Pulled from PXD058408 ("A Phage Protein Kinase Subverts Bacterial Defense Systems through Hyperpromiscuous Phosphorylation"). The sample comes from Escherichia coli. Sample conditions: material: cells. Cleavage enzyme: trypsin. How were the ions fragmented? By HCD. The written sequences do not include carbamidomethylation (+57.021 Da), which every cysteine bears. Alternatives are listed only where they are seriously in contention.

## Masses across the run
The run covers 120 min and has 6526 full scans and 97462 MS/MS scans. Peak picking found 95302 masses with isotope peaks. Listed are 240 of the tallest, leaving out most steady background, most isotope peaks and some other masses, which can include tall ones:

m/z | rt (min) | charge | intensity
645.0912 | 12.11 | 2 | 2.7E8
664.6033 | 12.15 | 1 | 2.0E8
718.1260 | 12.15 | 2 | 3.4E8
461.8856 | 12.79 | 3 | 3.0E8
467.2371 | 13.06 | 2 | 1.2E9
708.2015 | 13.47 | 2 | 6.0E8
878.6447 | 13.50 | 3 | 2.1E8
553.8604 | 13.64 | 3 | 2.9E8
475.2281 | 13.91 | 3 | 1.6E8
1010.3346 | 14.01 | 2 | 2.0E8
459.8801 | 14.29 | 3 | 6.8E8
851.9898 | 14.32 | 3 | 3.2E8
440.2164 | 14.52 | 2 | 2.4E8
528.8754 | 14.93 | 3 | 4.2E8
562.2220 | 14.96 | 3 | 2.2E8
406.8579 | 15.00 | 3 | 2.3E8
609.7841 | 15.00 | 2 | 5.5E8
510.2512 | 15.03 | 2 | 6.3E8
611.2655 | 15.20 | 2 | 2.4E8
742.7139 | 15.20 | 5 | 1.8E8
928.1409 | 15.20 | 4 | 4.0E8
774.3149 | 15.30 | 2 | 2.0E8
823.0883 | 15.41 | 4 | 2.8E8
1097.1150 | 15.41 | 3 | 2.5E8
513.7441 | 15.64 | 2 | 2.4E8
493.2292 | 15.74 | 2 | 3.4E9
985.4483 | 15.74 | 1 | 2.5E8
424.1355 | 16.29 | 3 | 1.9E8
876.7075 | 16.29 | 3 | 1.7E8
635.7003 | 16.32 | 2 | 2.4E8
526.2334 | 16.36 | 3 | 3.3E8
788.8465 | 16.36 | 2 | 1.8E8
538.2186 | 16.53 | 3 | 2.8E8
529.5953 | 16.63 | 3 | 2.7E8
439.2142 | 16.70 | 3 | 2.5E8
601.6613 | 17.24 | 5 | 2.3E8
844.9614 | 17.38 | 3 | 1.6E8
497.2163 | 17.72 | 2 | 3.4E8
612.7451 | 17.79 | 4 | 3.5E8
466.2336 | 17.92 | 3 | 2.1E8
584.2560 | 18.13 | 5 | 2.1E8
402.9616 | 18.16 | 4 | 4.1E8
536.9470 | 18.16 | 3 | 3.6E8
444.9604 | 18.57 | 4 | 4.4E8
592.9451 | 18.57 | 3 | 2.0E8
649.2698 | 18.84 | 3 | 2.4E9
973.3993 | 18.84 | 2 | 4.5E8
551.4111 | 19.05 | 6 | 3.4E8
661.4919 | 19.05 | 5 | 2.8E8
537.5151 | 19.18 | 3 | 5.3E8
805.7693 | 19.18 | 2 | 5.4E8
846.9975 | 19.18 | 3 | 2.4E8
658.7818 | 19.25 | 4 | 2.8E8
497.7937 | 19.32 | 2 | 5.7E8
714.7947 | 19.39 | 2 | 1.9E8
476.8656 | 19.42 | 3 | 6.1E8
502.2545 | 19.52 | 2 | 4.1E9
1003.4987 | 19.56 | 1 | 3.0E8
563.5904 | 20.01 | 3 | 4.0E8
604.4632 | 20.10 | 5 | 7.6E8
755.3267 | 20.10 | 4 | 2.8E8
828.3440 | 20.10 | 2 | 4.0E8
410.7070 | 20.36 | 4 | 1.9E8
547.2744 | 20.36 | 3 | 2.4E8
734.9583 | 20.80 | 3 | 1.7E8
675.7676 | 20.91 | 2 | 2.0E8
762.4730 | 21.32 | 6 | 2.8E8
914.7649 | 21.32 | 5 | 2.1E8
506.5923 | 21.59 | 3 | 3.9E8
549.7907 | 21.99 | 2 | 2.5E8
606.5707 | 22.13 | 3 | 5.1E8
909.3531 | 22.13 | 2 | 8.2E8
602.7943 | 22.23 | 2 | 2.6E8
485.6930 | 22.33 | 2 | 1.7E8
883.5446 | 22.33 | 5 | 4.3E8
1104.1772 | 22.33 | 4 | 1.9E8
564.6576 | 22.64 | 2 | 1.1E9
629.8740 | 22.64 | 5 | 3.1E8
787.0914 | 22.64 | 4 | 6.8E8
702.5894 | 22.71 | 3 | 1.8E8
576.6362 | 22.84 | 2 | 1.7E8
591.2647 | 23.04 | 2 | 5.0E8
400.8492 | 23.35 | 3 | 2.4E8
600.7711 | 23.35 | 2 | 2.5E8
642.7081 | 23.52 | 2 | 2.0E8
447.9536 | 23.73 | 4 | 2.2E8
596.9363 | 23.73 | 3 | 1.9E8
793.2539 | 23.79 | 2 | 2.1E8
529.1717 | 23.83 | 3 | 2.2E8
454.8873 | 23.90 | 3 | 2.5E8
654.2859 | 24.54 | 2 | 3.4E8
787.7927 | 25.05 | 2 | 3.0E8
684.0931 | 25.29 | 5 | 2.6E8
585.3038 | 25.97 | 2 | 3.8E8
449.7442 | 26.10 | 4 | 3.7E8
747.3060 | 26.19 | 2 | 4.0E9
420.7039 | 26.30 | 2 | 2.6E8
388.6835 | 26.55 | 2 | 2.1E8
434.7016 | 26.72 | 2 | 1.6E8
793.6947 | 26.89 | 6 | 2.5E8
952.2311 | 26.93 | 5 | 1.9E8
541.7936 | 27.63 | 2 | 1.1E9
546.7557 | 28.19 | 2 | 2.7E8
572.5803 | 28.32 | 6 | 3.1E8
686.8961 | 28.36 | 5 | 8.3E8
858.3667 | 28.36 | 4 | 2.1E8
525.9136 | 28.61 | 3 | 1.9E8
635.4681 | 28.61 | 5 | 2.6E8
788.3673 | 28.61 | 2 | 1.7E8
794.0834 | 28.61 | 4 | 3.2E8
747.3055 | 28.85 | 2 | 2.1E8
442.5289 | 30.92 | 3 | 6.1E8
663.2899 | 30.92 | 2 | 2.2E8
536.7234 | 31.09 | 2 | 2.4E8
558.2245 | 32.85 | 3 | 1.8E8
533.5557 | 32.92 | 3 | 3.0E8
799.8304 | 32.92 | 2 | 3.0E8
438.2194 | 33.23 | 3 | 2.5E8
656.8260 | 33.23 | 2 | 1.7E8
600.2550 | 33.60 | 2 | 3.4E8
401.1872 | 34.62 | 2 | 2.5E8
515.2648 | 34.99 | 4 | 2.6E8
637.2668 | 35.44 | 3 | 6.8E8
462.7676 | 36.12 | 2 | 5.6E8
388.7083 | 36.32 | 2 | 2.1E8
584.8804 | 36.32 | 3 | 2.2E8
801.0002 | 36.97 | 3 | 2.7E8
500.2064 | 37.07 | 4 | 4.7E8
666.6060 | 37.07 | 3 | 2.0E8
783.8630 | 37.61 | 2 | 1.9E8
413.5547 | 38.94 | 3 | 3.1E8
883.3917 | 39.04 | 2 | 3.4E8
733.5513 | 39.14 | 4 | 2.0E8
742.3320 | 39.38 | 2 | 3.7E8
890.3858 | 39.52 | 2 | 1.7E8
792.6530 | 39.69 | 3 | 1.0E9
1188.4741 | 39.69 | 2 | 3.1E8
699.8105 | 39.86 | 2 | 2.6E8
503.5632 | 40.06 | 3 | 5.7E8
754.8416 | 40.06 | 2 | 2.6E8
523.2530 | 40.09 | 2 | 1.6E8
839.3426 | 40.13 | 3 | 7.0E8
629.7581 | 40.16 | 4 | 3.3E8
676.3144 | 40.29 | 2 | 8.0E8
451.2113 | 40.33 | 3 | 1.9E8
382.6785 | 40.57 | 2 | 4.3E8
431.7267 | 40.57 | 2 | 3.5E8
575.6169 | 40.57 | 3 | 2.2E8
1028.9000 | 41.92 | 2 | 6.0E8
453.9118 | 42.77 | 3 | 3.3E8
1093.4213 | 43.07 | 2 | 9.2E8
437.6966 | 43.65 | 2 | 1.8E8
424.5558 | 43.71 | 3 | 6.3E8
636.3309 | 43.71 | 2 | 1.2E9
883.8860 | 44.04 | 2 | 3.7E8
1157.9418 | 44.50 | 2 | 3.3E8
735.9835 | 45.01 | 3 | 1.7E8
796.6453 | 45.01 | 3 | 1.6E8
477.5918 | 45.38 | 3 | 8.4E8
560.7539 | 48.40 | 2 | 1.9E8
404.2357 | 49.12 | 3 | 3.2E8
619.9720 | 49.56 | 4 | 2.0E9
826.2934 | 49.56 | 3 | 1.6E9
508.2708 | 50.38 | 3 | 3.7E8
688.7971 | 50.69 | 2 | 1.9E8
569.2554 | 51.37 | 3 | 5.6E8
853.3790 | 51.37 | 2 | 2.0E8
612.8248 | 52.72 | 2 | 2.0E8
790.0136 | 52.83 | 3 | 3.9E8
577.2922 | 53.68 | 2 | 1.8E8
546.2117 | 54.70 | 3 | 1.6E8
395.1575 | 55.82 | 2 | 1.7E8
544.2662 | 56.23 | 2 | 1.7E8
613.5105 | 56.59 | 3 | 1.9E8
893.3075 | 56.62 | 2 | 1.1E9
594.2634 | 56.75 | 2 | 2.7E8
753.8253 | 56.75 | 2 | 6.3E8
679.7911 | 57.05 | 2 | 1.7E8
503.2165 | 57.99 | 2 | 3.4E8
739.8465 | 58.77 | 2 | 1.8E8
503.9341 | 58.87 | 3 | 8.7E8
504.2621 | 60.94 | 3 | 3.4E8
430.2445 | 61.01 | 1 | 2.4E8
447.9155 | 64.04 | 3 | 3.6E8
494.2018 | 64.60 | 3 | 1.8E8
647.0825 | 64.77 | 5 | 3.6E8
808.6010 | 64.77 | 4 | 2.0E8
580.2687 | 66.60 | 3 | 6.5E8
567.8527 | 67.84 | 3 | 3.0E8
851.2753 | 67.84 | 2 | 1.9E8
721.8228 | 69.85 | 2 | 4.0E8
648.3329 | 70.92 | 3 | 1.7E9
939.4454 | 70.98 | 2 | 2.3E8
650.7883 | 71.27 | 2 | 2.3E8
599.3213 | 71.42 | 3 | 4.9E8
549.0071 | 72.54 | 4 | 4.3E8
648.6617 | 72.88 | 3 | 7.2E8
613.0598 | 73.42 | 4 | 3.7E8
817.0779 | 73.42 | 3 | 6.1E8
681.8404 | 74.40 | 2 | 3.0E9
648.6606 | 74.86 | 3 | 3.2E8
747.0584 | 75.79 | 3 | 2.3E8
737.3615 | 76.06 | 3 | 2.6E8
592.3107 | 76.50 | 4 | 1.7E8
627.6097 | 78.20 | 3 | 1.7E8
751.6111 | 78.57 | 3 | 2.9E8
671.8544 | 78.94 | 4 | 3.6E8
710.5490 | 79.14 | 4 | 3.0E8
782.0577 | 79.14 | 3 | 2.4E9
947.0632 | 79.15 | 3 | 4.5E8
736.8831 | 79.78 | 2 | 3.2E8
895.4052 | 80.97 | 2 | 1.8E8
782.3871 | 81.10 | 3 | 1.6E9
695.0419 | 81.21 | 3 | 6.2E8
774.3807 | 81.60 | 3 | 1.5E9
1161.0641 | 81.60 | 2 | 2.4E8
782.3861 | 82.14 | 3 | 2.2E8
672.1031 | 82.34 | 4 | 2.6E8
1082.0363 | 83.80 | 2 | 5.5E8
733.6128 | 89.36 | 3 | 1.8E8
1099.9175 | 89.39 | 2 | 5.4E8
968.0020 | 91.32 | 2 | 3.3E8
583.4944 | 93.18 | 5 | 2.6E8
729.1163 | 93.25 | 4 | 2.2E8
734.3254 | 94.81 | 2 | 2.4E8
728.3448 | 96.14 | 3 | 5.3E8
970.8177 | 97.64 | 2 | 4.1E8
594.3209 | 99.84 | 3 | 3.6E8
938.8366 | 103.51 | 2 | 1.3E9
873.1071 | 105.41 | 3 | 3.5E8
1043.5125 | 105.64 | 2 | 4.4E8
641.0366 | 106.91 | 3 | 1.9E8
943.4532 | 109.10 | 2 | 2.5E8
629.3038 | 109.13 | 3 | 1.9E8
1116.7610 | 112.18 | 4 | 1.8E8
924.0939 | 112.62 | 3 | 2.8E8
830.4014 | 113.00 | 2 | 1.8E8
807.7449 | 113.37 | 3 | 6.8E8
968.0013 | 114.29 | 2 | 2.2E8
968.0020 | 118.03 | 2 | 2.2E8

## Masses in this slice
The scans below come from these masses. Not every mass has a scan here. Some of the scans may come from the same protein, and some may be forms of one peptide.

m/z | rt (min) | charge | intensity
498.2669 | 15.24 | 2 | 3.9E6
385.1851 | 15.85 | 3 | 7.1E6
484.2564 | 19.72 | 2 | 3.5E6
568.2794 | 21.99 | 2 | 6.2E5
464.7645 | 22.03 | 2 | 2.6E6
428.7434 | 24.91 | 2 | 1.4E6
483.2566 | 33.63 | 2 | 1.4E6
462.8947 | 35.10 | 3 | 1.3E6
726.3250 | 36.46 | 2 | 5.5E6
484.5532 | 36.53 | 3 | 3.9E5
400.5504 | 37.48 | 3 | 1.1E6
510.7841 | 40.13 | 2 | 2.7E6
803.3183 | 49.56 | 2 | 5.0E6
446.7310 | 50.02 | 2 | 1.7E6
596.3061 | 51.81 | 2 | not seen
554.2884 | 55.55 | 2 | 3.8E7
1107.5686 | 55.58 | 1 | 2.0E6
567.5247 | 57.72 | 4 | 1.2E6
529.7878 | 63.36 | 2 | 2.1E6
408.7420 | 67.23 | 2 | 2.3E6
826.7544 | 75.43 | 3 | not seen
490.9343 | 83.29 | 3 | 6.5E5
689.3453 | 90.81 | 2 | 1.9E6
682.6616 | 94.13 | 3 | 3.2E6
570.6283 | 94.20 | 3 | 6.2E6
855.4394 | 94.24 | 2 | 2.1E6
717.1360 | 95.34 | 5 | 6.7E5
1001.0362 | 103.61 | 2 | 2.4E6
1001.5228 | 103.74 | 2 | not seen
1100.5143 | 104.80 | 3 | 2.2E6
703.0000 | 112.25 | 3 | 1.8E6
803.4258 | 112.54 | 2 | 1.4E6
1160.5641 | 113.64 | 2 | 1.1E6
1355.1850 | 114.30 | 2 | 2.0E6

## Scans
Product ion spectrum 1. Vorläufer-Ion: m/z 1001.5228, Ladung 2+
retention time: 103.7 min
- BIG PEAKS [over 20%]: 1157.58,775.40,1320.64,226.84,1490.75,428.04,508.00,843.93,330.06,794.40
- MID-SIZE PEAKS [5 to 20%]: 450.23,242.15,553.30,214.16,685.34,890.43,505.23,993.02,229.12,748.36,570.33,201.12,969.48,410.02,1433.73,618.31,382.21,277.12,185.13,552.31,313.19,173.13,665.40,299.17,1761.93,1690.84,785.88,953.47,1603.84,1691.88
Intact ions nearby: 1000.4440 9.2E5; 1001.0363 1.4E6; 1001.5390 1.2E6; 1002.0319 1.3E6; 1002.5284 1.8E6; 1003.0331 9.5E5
Assignments:
- y2-H2O, 185.13
- a2, 201.12
- b2, 229.12
- b4, 505.23
- b5, 618.31
- b16-NH3++, 785.88
- b16++, 794.40
- b17++, 843.93
- precursor-NH3++, 993.02
Best hit: VEFEITN(deam)GAKGPSAANVIAL (doubtful); else VEFEITNGAKGPSAAN(deam)VIAL (doubtful)
Protein: Cold shock-like protein CspE (cspE, P0A974), if the peptide is right

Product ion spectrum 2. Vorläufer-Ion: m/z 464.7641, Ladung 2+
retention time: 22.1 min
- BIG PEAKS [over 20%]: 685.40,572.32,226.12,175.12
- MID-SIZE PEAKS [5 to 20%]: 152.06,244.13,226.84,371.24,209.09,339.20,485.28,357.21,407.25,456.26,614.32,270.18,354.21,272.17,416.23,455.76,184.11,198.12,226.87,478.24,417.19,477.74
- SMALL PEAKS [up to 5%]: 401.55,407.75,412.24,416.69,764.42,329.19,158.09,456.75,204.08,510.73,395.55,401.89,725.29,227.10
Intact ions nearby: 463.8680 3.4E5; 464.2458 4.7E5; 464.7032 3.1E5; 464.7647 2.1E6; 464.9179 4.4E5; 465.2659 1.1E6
Assignments:
- y1-NH3, 158.09
- y1, 175.12
- b2-H2O, 226.12
- b2-NH3, 227.10
- b2, 244.13
- b3-H2O, 339.20
- y3-NH3, 354.21
- b3, 357.21
- y3, 371.24
- y7++, 407.25
- precursor-H2O++, 455.76
- y4, 485.28
- y5, 572.32
- y6, 685.40
Best hit: DKLSNPVR (confident)
Protein: Phosphoglycerate kinase (pgk, Q8XD03)

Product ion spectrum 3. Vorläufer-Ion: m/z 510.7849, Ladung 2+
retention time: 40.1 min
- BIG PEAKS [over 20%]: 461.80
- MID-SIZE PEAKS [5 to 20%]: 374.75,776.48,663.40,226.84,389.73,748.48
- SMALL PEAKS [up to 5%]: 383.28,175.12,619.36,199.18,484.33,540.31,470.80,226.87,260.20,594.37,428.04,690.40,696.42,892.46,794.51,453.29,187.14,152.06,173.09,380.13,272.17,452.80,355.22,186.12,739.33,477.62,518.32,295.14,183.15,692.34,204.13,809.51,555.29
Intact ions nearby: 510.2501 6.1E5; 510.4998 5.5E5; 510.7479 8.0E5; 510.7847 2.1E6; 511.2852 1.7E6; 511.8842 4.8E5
Assignments:
- y1, 175.12
- y6, 692.34
- y8, 892.46
Best hit: KSIMELSGR (fairly confident)
Protein: tRNA-2-methylthio-N(6)-dimethylallyladenosine synthase (miaB, P0AEI3)

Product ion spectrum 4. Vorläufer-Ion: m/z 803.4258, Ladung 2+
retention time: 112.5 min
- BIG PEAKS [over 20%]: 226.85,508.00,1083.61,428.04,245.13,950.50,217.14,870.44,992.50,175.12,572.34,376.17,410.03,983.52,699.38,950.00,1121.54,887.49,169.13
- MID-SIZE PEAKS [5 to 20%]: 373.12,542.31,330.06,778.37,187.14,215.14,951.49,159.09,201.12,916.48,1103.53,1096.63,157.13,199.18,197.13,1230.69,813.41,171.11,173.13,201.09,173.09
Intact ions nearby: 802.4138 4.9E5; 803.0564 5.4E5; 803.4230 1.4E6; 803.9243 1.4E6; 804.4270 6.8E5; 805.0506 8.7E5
Assignments:
- a2, 217.14
- b2, 245.13
- b3, 376.17
- y10++, 542.31
- y5, 572.34
- y8-NH3, 870.44
- y8, 887.49
- y10, 1083.61
- y11, 1230.69
Best hit: MLMFPVSDLPQLSK (fairly confident)
Protein: DNA topoisomerase 4 subunit A (parC, P0AFI3)

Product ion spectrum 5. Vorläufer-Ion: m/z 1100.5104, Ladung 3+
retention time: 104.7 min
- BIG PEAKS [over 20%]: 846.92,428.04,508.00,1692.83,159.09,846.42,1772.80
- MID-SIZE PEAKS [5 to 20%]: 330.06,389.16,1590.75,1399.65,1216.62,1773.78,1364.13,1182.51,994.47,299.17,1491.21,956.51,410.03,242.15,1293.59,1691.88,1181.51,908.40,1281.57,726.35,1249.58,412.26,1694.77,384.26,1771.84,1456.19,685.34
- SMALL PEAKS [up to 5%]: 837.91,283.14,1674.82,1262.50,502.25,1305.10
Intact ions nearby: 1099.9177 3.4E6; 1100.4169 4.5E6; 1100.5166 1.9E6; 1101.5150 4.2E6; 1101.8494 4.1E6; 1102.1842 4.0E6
Assignments:
- imm W, 159.09
- b3, 389.16
- b4, 502.25
- y8, 956.51
- y10, 1216.62
- y21++, 1249.58
- y22-NH3++, 1305.10
- y23++, 1364.13
- y24++, 1399.65
- y25++, 1456.19
Best hit: MAWLATQENGEQVEHEETPYPLVDDLER (tentative)
Protein: tRNA (cytidine/uridine-2'-O-)-methyltransferase TrmJ (trmJ, Q8XA83), if the peptide is right

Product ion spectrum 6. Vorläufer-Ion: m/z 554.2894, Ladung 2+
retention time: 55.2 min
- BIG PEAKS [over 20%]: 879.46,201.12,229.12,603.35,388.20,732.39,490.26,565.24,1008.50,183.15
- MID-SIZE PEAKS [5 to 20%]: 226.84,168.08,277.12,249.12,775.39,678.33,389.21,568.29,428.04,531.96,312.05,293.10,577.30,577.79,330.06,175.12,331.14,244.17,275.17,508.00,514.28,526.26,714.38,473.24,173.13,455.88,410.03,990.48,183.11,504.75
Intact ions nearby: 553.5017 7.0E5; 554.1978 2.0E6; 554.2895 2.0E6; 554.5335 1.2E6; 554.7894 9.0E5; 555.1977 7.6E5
Assignments:
- a2, 201.12
- b2, 229.12
- internal EF-CO, 249.12
- y3, 275.17
- internal EF, 277.12
- y5-NH3, 473.24
- y5, 490.26
- y9++, 504.75
- y6, 603.35
- y7-H2O, 714.38
- y7, 732.39
- y8, 879.46
- y9, 1008.50
Best hit: VEFEITNGAK (confident)
Protein: Cold shock-like protein CspE (cspE, P0A974)

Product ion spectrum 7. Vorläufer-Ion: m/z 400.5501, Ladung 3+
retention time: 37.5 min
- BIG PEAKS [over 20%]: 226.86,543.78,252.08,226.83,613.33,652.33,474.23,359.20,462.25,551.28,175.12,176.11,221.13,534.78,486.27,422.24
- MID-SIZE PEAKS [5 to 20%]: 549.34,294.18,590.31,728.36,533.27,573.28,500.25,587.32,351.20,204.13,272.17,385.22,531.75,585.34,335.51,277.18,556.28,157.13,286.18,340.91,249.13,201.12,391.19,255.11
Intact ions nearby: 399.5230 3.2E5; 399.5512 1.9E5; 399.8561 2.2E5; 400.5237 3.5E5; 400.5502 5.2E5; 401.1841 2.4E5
Assignments:
- y1, 175.12
- a2, 201.12
- y2, 272.17
- y3, 359.20
- b3, 385.22
- y4, 474.23
- y8++, 486.27
- internal DRVE, 500.25
- y9-H2O++, 534.78
- y9++, 543.78
- a5, 585.34
- y5, 587.32
- b5, 613.33
Best hit: IDRVEIDSPR (confident)
Protein: DNA topoisomerase 4 subunit A (parC, P0AFI3)

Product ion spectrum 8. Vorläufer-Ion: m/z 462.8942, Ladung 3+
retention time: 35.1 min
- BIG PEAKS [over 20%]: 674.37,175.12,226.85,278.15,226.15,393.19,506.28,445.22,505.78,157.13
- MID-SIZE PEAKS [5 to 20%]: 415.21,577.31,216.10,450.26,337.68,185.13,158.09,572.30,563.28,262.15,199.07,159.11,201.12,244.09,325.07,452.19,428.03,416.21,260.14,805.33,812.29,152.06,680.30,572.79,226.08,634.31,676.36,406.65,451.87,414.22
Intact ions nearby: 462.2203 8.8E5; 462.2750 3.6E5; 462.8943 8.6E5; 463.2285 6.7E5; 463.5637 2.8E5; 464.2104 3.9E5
Assignments:
- internal AL-CO, 157.13
- y1-NH3, 158.09
- y1, 175.12
- internal AL, 185.13
- a2, 216.10
- b2-H2O, 226.08
- internal PK, 226.15
- b2, 244.09
- y2, 262.15
- y6++, 337.68
- y3, 393.19
- y8++, 450.26
- y9-H2O++, 505.78
- y4, 506.28
- y10++, 572.30
- y5, 577.31
- y6, 674.37
Best hit: NEDEPKPALMSR (confident)
Protein: DNA topoisomerase 4 subunit A (parC, P0AFI3)

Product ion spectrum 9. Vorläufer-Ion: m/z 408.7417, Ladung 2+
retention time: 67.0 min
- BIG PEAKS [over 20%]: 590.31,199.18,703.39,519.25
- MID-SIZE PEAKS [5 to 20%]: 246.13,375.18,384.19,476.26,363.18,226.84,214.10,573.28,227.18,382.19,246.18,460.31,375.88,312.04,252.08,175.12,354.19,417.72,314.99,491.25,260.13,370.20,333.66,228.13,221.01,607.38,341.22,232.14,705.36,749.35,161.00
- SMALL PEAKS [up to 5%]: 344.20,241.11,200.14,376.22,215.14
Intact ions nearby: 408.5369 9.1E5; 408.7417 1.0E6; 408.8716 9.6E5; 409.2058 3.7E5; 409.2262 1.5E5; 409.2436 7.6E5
Assignments:
- y1, 175.12
- a2, 199.18
- internal LN-CO, 200.14
- b2, 227.18
- internal LN, 228.13
- y2, 232.14
- b3, 341.22
- y3, 363.18
- y4, 476.26
- y5-NH3, 573.28
- y5, 590.31
- y6, 703.39
Best hit: ILNLMGR (confident)
Protein: tRNA-2-methylthio-N(6)-dimethylallyladenosine synthase (miaB, P0AEI3)

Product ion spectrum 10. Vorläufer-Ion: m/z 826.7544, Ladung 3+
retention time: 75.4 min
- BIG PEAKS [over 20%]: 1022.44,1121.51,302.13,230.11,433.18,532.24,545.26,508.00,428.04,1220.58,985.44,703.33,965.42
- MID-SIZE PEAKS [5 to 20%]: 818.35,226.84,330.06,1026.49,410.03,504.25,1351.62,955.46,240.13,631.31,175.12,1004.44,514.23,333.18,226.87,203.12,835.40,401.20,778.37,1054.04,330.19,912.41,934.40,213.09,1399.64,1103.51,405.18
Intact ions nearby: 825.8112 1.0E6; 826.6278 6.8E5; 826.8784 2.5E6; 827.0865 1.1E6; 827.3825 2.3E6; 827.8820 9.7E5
Assignments:
- y1, 175.12
- b2-H2O, 240.13
- y15++, 778.37
- y8, 955.46
- y9, 1026.49
- y20++, 1054.04
- y13, 1399.64
Best hit: EKNPDLIIGVGGCVASQEGEHIR (fairly confident)
Protein: tRNA-2-methylthio-N(6)-dimethylallyladenosine synthase (miaB, P0AEI3)
Probably co-isolated: SDVMVVGFDGTPDGEK/2 at m/z 826.88, with b3 302.13, y3 333.18, b4 433.18, b5 532.24, y5 545.26, b6 631.31, y7 703.33, y8 818.35, b8 835.40, y9 965.42, y10 1022.44, y11 1121.51, y12 1220.58, y13 1351.62

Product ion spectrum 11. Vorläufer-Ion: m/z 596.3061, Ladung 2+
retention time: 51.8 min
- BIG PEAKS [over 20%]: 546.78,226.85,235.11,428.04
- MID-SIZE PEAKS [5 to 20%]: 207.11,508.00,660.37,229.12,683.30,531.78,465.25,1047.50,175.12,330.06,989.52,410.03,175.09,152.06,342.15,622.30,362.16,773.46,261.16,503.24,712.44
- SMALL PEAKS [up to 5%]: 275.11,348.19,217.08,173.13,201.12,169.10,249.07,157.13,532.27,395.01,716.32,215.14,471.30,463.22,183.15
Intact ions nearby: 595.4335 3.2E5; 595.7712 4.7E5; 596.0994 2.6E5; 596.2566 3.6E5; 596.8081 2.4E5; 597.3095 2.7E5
Assignments:
- a2, 175.09
- y2-NH3, 201.12
- y7, 660.37
- y8, 773.46
- y10, 989.52
Best hit: AMSELGLNASAK (leaning)
Protein: DNA topoisomerase 4 subunit A (parC, P0AFI3), if the peptide is right

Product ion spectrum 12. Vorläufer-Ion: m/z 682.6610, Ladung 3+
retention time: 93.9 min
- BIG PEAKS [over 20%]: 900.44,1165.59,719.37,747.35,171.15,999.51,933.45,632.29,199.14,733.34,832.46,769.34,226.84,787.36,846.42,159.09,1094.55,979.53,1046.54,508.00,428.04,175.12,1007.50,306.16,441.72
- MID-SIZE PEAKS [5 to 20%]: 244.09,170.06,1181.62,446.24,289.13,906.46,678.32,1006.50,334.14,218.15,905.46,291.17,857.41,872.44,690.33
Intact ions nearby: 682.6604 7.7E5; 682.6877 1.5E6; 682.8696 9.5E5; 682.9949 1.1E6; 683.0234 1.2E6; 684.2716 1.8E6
Assignments:
- imm W, 159.09
- y3, 291.17
- a2, 306.16
- y6, 632.29
- y7, 733.34
- b13-H2O++, 747.35
- y8, 846.42
Best hit: WFNESKGFGFITPEDGSK (tentative)
Protein: Cold shock-like protein CspE (cspE, P0A974), if the peptide is right

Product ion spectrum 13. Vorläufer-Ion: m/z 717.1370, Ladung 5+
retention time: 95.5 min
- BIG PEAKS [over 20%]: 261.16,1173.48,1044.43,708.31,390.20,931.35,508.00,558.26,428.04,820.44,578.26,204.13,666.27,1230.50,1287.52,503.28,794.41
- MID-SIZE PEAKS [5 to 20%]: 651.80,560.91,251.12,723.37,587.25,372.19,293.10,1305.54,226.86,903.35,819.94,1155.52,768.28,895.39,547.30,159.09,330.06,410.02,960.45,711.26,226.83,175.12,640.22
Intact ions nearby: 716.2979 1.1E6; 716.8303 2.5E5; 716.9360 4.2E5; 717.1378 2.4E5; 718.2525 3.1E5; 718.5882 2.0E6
Assignments:
- imm W, 159.09
- y1, 175.12
- y5, 558.26
- b17++, 960.45
- y11-NH3, 1287.52
Best hit: AHQALYTHHLLESTDSDWGICEVNLMPGNDR at M+2 (doubtful)
Protein: D-mannonate oxidoreductase (uxuB, P39160), if the peptide is right

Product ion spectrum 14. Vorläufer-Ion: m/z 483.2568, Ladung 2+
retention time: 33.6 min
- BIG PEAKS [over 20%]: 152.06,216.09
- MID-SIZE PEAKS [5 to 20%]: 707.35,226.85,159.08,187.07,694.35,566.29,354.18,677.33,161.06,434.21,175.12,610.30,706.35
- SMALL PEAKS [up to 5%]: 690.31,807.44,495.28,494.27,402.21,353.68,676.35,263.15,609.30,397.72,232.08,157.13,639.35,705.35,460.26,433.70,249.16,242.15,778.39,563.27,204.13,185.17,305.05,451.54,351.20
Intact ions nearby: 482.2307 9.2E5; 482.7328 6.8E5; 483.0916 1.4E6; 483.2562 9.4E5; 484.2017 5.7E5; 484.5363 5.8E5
Assignments:
- b2, 159.08
- y3, 351.20
- y5, 566.29
- y6-NH3, 677.33
- y6, 694.35
- y7, 807.44
Best hit: SAIQTNGFK (confident)
Protein: Cold shock-like protein CspE (cspE, P0A974)

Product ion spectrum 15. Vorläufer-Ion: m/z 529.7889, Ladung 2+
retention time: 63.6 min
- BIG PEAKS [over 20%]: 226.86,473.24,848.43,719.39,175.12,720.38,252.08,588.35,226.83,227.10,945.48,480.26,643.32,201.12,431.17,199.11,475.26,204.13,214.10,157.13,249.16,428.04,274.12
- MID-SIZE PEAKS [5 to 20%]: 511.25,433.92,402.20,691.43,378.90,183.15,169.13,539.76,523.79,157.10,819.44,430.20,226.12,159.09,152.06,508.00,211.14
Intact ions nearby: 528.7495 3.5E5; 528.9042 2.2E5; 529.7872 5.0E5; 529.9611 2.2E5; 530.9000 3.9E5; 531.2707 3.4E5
Assignments:
- y1, 175.12
- a2, 183.15
- b2, 211.14
- y8++, 473.24
- y4, 475.26
- y5, 588.35
- y6, 719.39
- y7, 848.43
- y8, 945.48
Best hit: LPEMINSVR (confident)
Protein: tRNA-2-methylthio-N(6)-dimethylallyladenosine synthase (miaB, P0AEI3)

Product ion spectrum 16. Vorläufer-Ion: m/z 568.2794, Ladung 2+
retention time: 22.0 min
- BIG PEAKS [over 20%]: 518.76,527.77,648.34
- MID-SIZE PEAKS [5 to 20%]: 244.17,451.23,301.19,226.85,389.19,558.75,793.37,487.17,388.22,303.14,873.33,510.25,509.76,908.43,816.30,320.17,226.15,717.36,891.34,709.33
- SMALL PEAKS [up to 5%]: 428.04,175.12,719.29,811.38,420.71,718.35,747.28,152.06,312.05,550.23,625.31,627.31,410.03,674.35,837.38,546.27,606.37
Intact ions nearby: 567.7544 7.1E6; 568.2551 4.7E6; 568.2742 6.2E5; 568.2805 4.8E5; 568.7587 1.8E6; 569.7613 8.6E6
Assignments:
- y1, 175.12
- y5, 546.27
- y6, 709.33
- b6, 718.35
- y7, 837.38
- y8, 908.43
Best hit: INAQYQGADR (fairly confident)
Protein: D-mannonate oxidoreductase (uxuB, P39160)

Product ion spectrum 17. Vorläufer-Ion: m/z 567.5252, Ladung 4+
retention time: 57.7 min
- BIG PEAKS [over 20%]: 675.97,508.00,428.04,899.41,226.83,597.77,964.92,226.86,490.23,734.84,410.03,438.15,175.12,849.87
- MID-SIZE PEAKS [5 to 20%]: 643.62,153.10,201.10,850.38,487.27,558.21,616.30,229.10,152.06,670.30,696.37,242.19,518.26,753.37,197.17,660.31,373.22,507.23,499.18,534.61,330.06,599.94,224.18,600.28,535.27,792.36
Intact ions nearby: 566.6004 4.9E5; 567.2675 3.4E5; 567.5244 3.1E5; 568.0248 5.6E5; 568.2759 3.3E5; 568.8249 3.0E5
Assignments:
- y1, 175.12
- internal PM-CO, 201.10
- b2-H2O, 224.18
- internal PM, 229.10
- b2, 242.19
- y3, 373.22
- y4, 487.27
- y12+++, 490.23
- y17++++, 507.23
- y15+++, 599.94
- y5, 616.30
- y16+++, 643.62
- y17+++, 675.97
- y12++, 734.84
- y6, 753.37
- y13++, 792.36
- y14++, 849.87
- y7-H2O, 850.38
- y15++, 899.41
- y16++, 964.92
Best hit: KLPMVDDLRDESDHENPTR (confident)
Protein: DNA topoisomerase 4 subunit A (parC, P0AFI3)

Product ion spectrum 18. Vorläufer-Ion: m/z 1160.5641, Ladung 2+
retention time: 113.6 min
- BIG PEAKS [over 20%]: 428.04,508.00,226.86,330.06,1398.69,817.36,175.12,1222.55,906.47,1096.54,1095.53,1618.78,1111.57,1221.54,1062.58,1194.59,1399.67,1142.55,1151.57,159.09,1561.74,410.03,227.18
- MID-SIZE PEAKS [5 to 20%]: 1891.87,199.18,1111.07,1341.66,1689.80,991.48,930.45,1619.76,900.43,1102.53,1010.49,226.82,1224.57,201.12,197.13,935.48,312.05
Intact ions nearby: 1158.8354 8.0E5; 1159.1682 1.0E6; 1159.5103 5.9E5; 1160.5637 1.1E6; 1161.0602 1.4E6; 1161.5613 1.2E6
Assignments:
- y1, 175.12
- a2, 199.18
- b2, 227.18
- y8, 935.48
- y9, 1095.53
- y9 iso1, 1096.54
- precursor-H2O++, 1151.57
- y10, 1194.59
- y11, 1341.66
- y12, 1398.69
- y13, 1561.74
- y14, 1618.78
- y15, 1689.80
- y17, 1891.87
Best hit: LLMASDAGYGFVCTFNDLVAR (confident)
Protein: DNA topoisomerase 4 subunit A (parC, P0AFI3)

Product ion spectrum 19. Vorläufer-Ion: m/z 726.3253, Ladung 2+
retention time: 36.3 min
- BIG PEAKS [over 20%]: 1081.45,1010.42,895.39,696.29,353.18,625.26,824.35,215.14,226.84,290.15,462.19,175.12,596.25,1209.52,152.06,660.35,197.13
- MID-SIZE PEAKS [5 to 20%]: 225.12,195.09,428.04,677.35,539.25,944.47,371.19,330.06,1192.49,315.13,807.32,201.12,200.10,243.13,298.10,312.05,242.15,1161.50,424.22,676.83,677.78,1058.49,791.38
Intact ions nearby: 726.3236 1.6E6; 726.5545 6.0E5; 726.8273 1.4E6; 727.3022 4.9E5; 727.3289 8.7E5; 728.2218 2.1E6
Assignments:
- y1, 175.12
- internal QA, 200.10
- a2, 215.14
- b2-H2O, 225.12
- internal LQ, 242.15
- b2, 243.13
- y2, 290.15
- internal QAD, 315.13
- b3-H2O, 353.18
- b3, 371.19
- b4-H2O, 424.22
- y4, 462.19
- b5-H2O, 539.25
- y11-H2O++, 596.25
- y5, 625.26
- y6, 696.29
- y7-NH3, 807.32
- y7, 824.35
- y8, 895.39
- y9, 1010.42
- y10, 1081.45
- y11-NH3, 1192.49
- y11, 1209.52
Best hit: ELQADAQAYGDDR (confident)
Protein: DNA topoisomerase 4 subunit A (parC, P0AFI3)

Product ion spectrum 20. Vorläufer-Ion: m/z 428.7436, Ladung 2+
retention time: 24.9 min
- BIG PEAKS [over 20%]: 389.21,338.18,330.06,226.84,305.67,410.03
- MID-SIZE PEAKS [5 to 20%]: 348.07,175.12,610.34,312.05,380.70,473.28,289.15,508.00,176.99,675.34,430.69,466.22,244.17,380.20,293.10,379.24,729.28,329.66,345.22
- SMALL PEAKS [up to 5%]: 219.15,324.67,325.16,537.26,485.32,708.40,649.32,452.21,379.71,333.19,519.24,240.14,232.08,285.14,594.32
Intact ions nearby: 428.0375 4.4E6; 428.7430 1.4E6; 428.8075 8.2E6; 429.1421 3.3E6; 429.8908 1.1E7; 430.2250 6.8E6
Assignments:
- y1, 175.12
- a2, 219.15
- y5++, 305.67
- y3, 345.22
- y4, 473.28
- y5, 610.34
Best hit: VFHQLGR (fairly confident)
Protein: tRNA-2-methylthio-N(6)-dimethylallyladenosine synthase (miaB, P0AEI3)

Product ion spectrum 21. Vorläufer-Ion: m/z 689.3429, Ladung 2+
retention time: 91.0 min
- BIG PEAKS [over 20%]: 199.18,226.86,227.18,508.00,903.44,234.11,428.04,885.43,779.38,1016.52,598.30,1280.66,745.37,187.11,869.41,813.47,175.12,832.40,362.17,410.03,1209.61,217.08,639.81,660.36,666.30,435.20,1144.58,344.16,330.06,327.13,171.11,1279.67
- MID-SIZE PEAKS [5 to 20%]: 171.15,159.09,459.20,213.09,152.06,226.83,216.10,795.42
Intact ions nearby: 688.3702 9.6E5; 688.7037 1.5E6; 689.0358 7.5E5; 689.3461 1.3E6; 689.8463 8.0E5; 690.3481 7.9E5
Assignments:
- a2, 187.11
- y2-H2O, 216.10
- y2-NH3, 217.08
- y2, 234.11
- y3-H2O, 344.16
- b3, 362.17
- b5, 598.30
- b6, 745.37
- b7, 832.40
- b8-H2O, 885.43
- b8, 903.44
- b9, 1016.52
- b10, 1144.58
Best hit: DVFVHFSAIQTN (confident)
Protein: Cold shock-like protein CspE (cspE, P0A974)

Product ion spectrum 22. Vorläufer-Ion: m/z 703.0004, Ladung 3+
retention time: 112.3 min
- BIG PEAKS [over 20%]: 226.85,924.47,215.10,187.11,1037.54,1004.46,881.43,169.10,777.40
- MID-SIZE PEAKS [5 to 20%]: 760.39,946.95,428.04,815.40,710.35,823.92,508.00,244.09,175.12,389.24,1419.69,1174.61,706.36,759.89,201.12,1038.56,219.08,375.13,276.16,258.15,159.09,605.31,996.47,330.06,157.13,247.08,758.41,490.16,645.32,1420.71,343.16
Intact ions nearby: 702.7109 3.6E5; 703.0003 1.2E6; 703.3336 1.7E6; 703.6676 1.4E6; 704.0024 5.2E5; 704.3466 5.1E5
Assignments:
- a2, 187.11
- b2, 215.10
- internal DM-CO, 219.08
- internal DQ, 244.09
- internal DM, 247.08
- y2-H2O, 258.15
- y2, 276.16
- internal DQV, 343.16
- internal MDQ, 375.13
- y3, 389.24
- internal DMDQ, 490.16
- y5, 605.31
- y6, 706.36
- y12++, 710.35
- y13++, 759.89
- y7-NH3, 760.39
- y7, 777.40
- y14-NH3++, 815.40
- y14++, 823.92
- y15++, 881.43
- y8, 924.47
- y16++, 946.95
- y17++, 1004.46
- y9, 1037.54
- y10, 1174.61
- y12, 1419.69
Best hit: VDMDQVMNHLFATTDLEK (confident)
Protein: DNA topoisomerase 4 subunit A (parC, P0AFI3)

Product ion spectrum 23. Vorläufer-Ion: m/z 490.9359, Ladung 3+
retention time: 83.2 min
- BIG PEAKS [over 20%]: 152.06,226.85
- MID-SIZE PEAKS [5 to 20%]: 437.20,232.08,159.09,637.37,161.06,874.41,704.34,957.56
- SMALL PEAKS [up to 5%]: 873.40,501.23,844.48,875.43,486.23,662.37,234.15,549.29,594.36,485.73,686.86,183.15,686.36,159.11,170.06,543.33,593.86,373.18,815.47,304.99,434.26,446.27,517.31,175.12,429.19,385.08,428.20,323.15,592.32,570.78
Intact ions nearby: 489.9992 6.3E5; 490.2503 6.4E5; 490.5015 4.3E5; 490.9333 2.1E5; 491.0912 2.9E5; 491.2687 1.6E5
Assignments:
- a2, 159.11
- y2, 234.15
- y4, 434.26
- y10-H3PO4++, 543.33
- y5, 549.29
- y10++, 592.32
- y11-H3PO4++, 593.86
- y11-H3PO4++ iso1, 594.36
- y12-H3PO4++, 637.37
- y6, 662.37
- y12++, 686.36
- y12++ iso1, 686.86
- y8-H3PO4, 844.48
- y9-H3PO4, 957.56
Best hit: VSTKLT(ph)VLDSLSK (fairly confident)
Protein: Phosphoglycerate kinase (pgk, Q8XD03)

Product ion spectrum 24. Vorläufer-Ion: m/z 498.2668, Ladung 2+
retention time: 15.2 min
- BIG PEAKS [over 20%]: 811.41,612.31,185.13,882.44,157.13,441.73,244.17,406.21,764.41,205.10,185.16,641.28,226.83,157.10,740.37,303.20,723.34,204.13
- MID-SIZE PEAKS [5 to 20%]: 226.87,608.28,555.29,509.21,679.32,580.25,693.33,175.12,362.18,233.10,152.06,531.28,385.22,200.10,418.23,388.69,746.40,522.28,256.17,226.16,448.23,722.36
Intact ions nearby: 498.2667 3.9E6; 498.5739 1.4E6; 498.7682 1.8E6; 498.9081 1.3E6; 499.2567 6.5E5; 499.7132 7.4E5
Assignments:
- internal VG, 157.10
- a2, 157.13
- b2, 185.13
- internal AQ, 200.10
- y2, 204.13
- b3, 256.17
- y3, 303.20
- y8++, 406.21
- y4, 418.23
- y9++, 441.73
- y5, 555.29
- y6, 612.31
- b7, 693.33
- y7-H2O, 722.36
- y7-NH3, 723.34
- y7, 740.37
- y8, 811.41
- y9, 882.44
Best hit: IAAQGHDVGK (confident)
Protein: Phosphoglycerate kinase (pgk, Q8XD03)

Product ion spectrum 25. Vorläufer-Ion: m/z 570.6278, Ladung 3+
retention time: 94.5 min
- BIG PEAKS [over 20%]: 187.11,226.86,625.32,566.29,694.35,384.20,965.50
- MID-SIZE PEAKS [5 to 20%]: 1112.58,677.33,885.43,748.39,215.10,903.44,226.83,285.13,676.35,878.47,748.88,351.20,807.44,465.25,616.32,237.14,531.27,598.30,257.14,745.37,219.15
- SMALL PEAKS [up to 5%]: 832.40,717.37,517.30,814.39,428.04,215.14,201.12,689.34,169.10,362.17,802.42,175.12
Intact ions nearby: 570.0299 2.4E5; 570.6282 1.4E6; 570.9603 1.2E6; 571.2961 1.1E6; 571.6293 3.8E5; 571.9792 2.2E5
Against scan 21, this peptide measures about 332.19 Da heavier. Shared peaks include that scan's b3, b5, b6, b7 and b8. Moved by the same mass: that scan's y2 to 566.29 (y5 here).
Assignments:
- a2, 187.11
- b2, 215.10
- internal VH, 237.14
- internal HF-CO, 257.14
- internal HF, 285.13
- y3, 351.20
- b3, 362.17
- internal FVH, 384.20
- y4, 465.25
- y5, 566.29
- b5, 598.30
- y11-H2O++, 616.32
- y11++, 625.32
- y6-H2O, 676.35
- y6-NH3, 677.33
- y6, 694.35
- b6, 745.37
- y13++, 748.39
- y7, 807.44
- b7-H2O, 814.39
- b7, 832.40
- y8, 878.47
- b8-H2O, 885.43
- b8, 903.44
- y9, 965.50
- y10, 1112.58
Best hit: DVFVHFSAIQTNGFK (confident)
Protein: Cold shock-like protein CspE (cspE, P0A974)

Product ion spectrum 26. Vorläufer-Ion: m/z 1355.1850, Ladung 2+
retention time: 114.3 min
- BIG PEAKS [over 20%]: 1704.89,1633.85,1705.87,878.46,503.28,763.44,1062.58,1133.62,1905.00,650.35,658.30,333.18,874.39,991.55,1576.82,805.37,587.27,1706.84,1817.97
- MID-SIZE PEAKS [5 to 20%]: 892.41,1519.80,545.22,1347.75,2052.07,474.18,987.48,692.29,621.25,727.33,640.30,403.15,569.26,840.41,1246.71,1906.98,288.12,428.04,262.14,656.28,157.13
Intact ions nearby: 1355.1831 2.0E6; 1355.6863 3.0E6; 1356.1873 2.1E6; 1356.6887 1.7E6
Assignments:
- a2, 157.13
- y2, 262.14
- internal SEA, 288.12
- y3, 333.18
- internal ADSE, 403.15
- y5, 503.28
- b6-H2O, 569.26
- b6, 587.27
- b7-H2O, 640.30
- y6, 650.35
- b7, 658.30
- y7, 763.44
- b8, 805.37
- b9-H2O, 874.39
- y8, 878.46
- b9, 892.41
- b10-H2O, 987.48
- y9, 991.55
- y10, 1062.58
- y11, 1133.62
- y12, 1246.71
- y13, 1347.75
- y15, 1519.80
- y16, 1576.82
- y17, 1633.85
- y18, 1704.89
- y19, 1817.97
- y20, 1905.00
- y21, 2052.07
Best hit: AIADSEAFSIAGGGDTLAAIDLFGIADK (confident)
Protein: Phosphoglycerate kinase (pgk, Q8XD03)

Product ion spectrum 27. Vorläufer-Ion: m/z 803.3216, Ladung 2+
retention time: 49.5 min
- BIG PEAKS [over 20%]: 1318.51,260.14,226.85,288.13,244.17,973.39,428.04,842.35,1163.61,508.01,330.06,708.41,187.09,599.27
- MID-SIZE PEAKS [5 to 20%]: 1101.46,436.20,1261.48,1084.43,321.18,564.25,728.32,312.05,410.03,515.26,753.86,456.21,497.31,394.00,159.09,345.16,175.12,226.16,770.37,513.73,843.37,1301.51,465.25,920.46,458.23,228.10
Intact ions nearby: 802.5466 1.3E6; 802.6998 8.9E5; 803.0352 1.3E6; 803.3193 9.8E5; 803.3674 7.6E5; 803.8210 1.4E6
Assignments:
- imm W, 159.09
- a2, 260.14
- b2, 288.13
- y3, 321.18
- b3, 345.16
- y4, 436.20
- y5, 599.27
- y6, 728.32
- y7, 842.35
- y8, 973.39
- y9-NH3, 1084.43
- y9, 1101.46
- y10, 1261.48
- y11, 1318.51
Best hit: TWGCQMNEYDSSK (confident)
Protein: tRNA-2-methylthio-N(6)-dimethylallyladenosine synthase (miaB, P0AEI3)

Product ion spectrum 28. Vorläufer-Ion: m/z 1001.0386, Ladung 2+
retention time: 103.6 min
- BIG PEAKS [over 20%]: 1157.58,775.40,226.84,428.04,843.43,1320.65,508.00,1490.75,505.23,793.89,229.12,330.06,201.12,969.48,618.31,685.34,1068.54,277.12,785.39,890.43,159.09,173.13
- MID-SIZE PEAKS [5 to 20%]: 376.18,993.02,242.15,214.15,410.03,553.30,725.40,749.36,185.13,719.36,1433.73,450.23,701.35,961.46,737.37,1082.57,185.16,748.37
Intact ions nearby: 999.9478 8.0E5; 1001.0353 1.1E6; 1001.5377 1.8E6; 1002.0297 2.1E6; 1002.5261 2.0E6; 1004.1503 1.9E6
Assignments:
- y2-H2O, 185.13
- a2, 201.12
- b2, 229.12
- b3, 376.18
- b4, 505.23
- b5, 618.31
- b14++, 701.35
- b6, 719.36
- b16-NH3++, 785.39
- b16++, 793.89
- b17++, 843.43
- b8, 890.43
- b9, 961.46
Best hit: VEFEITNGAKGPSAANVIAL (confident)
Protein: Cold shock-like protein CspE (cspE, P0A974)

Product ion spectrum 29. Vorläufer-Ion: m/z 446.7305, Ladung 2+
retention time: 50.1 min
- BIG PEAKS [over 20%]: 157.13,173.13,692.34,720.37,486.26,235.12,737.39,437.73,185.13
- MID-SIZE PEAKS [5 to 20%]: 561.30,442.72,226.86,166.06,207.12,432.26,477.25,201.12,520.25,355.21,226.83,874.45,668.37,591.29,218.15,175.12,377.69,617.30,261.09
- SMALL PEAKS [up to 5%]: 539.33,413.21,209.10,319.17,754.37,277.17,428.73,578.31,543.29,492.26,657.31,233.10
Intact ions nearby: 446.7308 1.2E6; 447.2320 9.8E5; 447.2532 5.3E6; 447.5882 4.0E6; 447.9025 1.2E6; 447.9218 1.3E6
Assignments:
- a2, 173.13
- y1, 175.12
- b2, 201.12
- y3, 319.17
- y4, 432.26
- precursor-H2O++, 437.73
- y5-H2O, 543.29
- y5, 561.30
- y6, 692.34
Best hit: SIMELSGR (confident)
Protein: tRNA-2-methylthio-N(6)-dimethylallyladenosine synthase (miaB, P0AEI3)

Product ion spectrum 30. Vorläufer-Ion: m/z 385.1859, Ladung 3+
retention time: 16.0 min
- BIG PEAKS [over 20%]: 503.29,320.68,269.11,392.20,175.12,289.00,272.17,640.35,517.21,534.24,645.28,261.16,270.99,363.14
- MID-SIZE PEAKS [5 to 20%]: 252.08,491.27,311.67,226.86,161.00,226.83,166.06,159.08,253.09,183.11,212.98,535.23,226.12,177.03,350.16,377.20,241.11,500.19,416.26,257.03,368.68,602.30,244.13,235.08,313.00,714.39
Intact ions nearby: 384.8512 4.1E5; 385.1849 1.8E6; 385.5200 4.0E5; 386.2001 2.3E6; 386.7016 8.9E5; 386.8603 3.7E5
Assignments:
- y2-NH3, 244.13
- y2, 261.16
- b3-H2O, 363.14
- y3, 392.20
- y4, 491.27
- b5-H2O, 517.21
- b5, 535.23
- y5-NH3, 602.30
- b6-H2O, 645.28
Best hit: ENHPGQVMNK (fairly confident)
Protein: tRNA (cytidine/uridine-2'-O-)-methyltransferase TrmJ (trmJ, Q8XA83)

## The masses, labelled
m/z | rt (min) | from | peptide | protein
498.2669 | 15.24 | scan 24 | IAAQGHDVGK | pgk
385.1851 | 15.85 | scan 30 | ENHPGQVMNK | trmJ
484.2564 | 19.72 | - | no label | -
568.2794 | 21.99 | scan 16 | INAQYQGADR | uxuB
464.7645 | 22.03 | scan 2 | DKLSNPVR | pgk
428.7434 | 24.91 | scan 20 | VFHQLGR | miaB
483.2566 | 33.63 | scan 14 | SAIQTNGFK | cspE
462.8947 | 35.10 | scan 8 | NEDEPKPALMSR | parC
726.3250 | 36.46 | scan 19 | ELQADAQAYGDDR | parC
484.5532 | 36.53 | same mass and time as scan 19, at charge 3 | ELQADAQAYGDDR | parC
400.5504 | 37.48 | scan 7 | IDRVEIDSPR | parC
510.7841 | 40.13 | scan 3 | KSIMELSGR | miaB
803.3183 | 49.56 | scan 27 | TWGCQMNEYDSSK | miaB
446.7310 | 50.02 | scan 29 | SIMELSGR | miaB
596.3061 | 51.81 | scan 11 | AMSELGLNASAK (uncertain) | parC, if the peptide is right
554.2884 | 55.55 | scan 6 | VEFEITNGAK | cspE
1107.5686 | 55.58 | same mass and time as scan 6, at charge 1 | VEFEITNGAK | cspE
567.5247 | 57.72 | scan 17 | KLPMVDDLRDESDHENPTR | parC
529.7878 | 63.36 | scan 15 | LPEMINSVR | miaB
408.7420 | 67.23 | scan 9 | ILNLMGR | miaB
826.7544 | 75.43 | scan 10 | EKNPDLIIGVGGCVASQEGEHIR | miaB
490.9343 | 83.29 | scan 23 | VSTKLT(ph)VLDSLSK | pgk
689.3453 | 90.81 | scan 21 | DVFVHFSAIQTN | cspE
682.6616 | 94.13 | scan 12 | WFNESKGFGFITPEDGSK (uncertain) | cspE, if the peptide is right
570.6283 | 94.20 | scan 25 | DVFVHFSAIQTNGFK | cspE
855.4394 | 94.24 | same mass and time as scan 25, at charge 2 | DVFVHFSAIQTNGFK | cspE
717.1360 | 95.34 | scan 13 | AHQALYTHHLLESTDSDWGICEVNLMPGNDR at M+2 (only a guess) | uxuB, if the peptide is right
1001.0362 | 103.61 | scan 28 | VEFEITNGAKGPSAANVIAL | cspE
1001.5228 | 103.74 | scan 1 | VEFEITN(deam)GAKGPSAANVIAL (only a guess) | cspE, if the peptide is right
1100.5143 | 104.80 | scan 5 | MAWLATQENGEQVEHEETPYPLVDDLER (uncertain) | trmJ, if the peptide is right
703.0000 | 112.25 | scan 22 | VDMDQVMNHLFATTDLEK | parC
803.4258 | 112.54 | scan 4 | MLMFPVSDLPQLSK | parC
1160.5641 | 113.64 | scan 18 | LLMASDAGYGFVCTFNDLVAR | parC
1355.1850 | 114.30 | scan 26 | AIADSEAFSIAGGGDTLAAIDLFGIADK | pgk

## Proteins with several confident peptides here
- Scans 2, 23, 24 and 26: 4 peptides of Phosphoglycerate kinase (pgk, Q8XD03). These scans cover residues 83-90, 194-206, 222-231 and 328-355 of its 387 residues.
- Scans 3, 9, 10, 15, 20, 27 and 29: 7 peptides of tRNA-2-methylthio-N(6)-dimethylallyladenosine synthase (miaB, P0AEI3). These scans cover residues 9-21, 59-65, 71-93, 111-119, 273-279 and 395-403 of its 474 residues.
- Scans 4, 7, 8, 17, 18, 19 and 22: 7 peptides of DNA topoisomerase 4 subunit A (parC, P0AFI3). These scans cover residues 278-296, 306-323, 395-406, 464-476, 594-614, 652-665 and 734-743 of its 752 residues. Scan 11 may belong here too.
- Scans 6, 14, 21, 25 and 28: 5 peptides of Cold shock-like protein CspE (cspE, P0A974). These scans cover residues 28-42 and 50-69 of its 69 residues. Scans 1 and 12 may belong here too.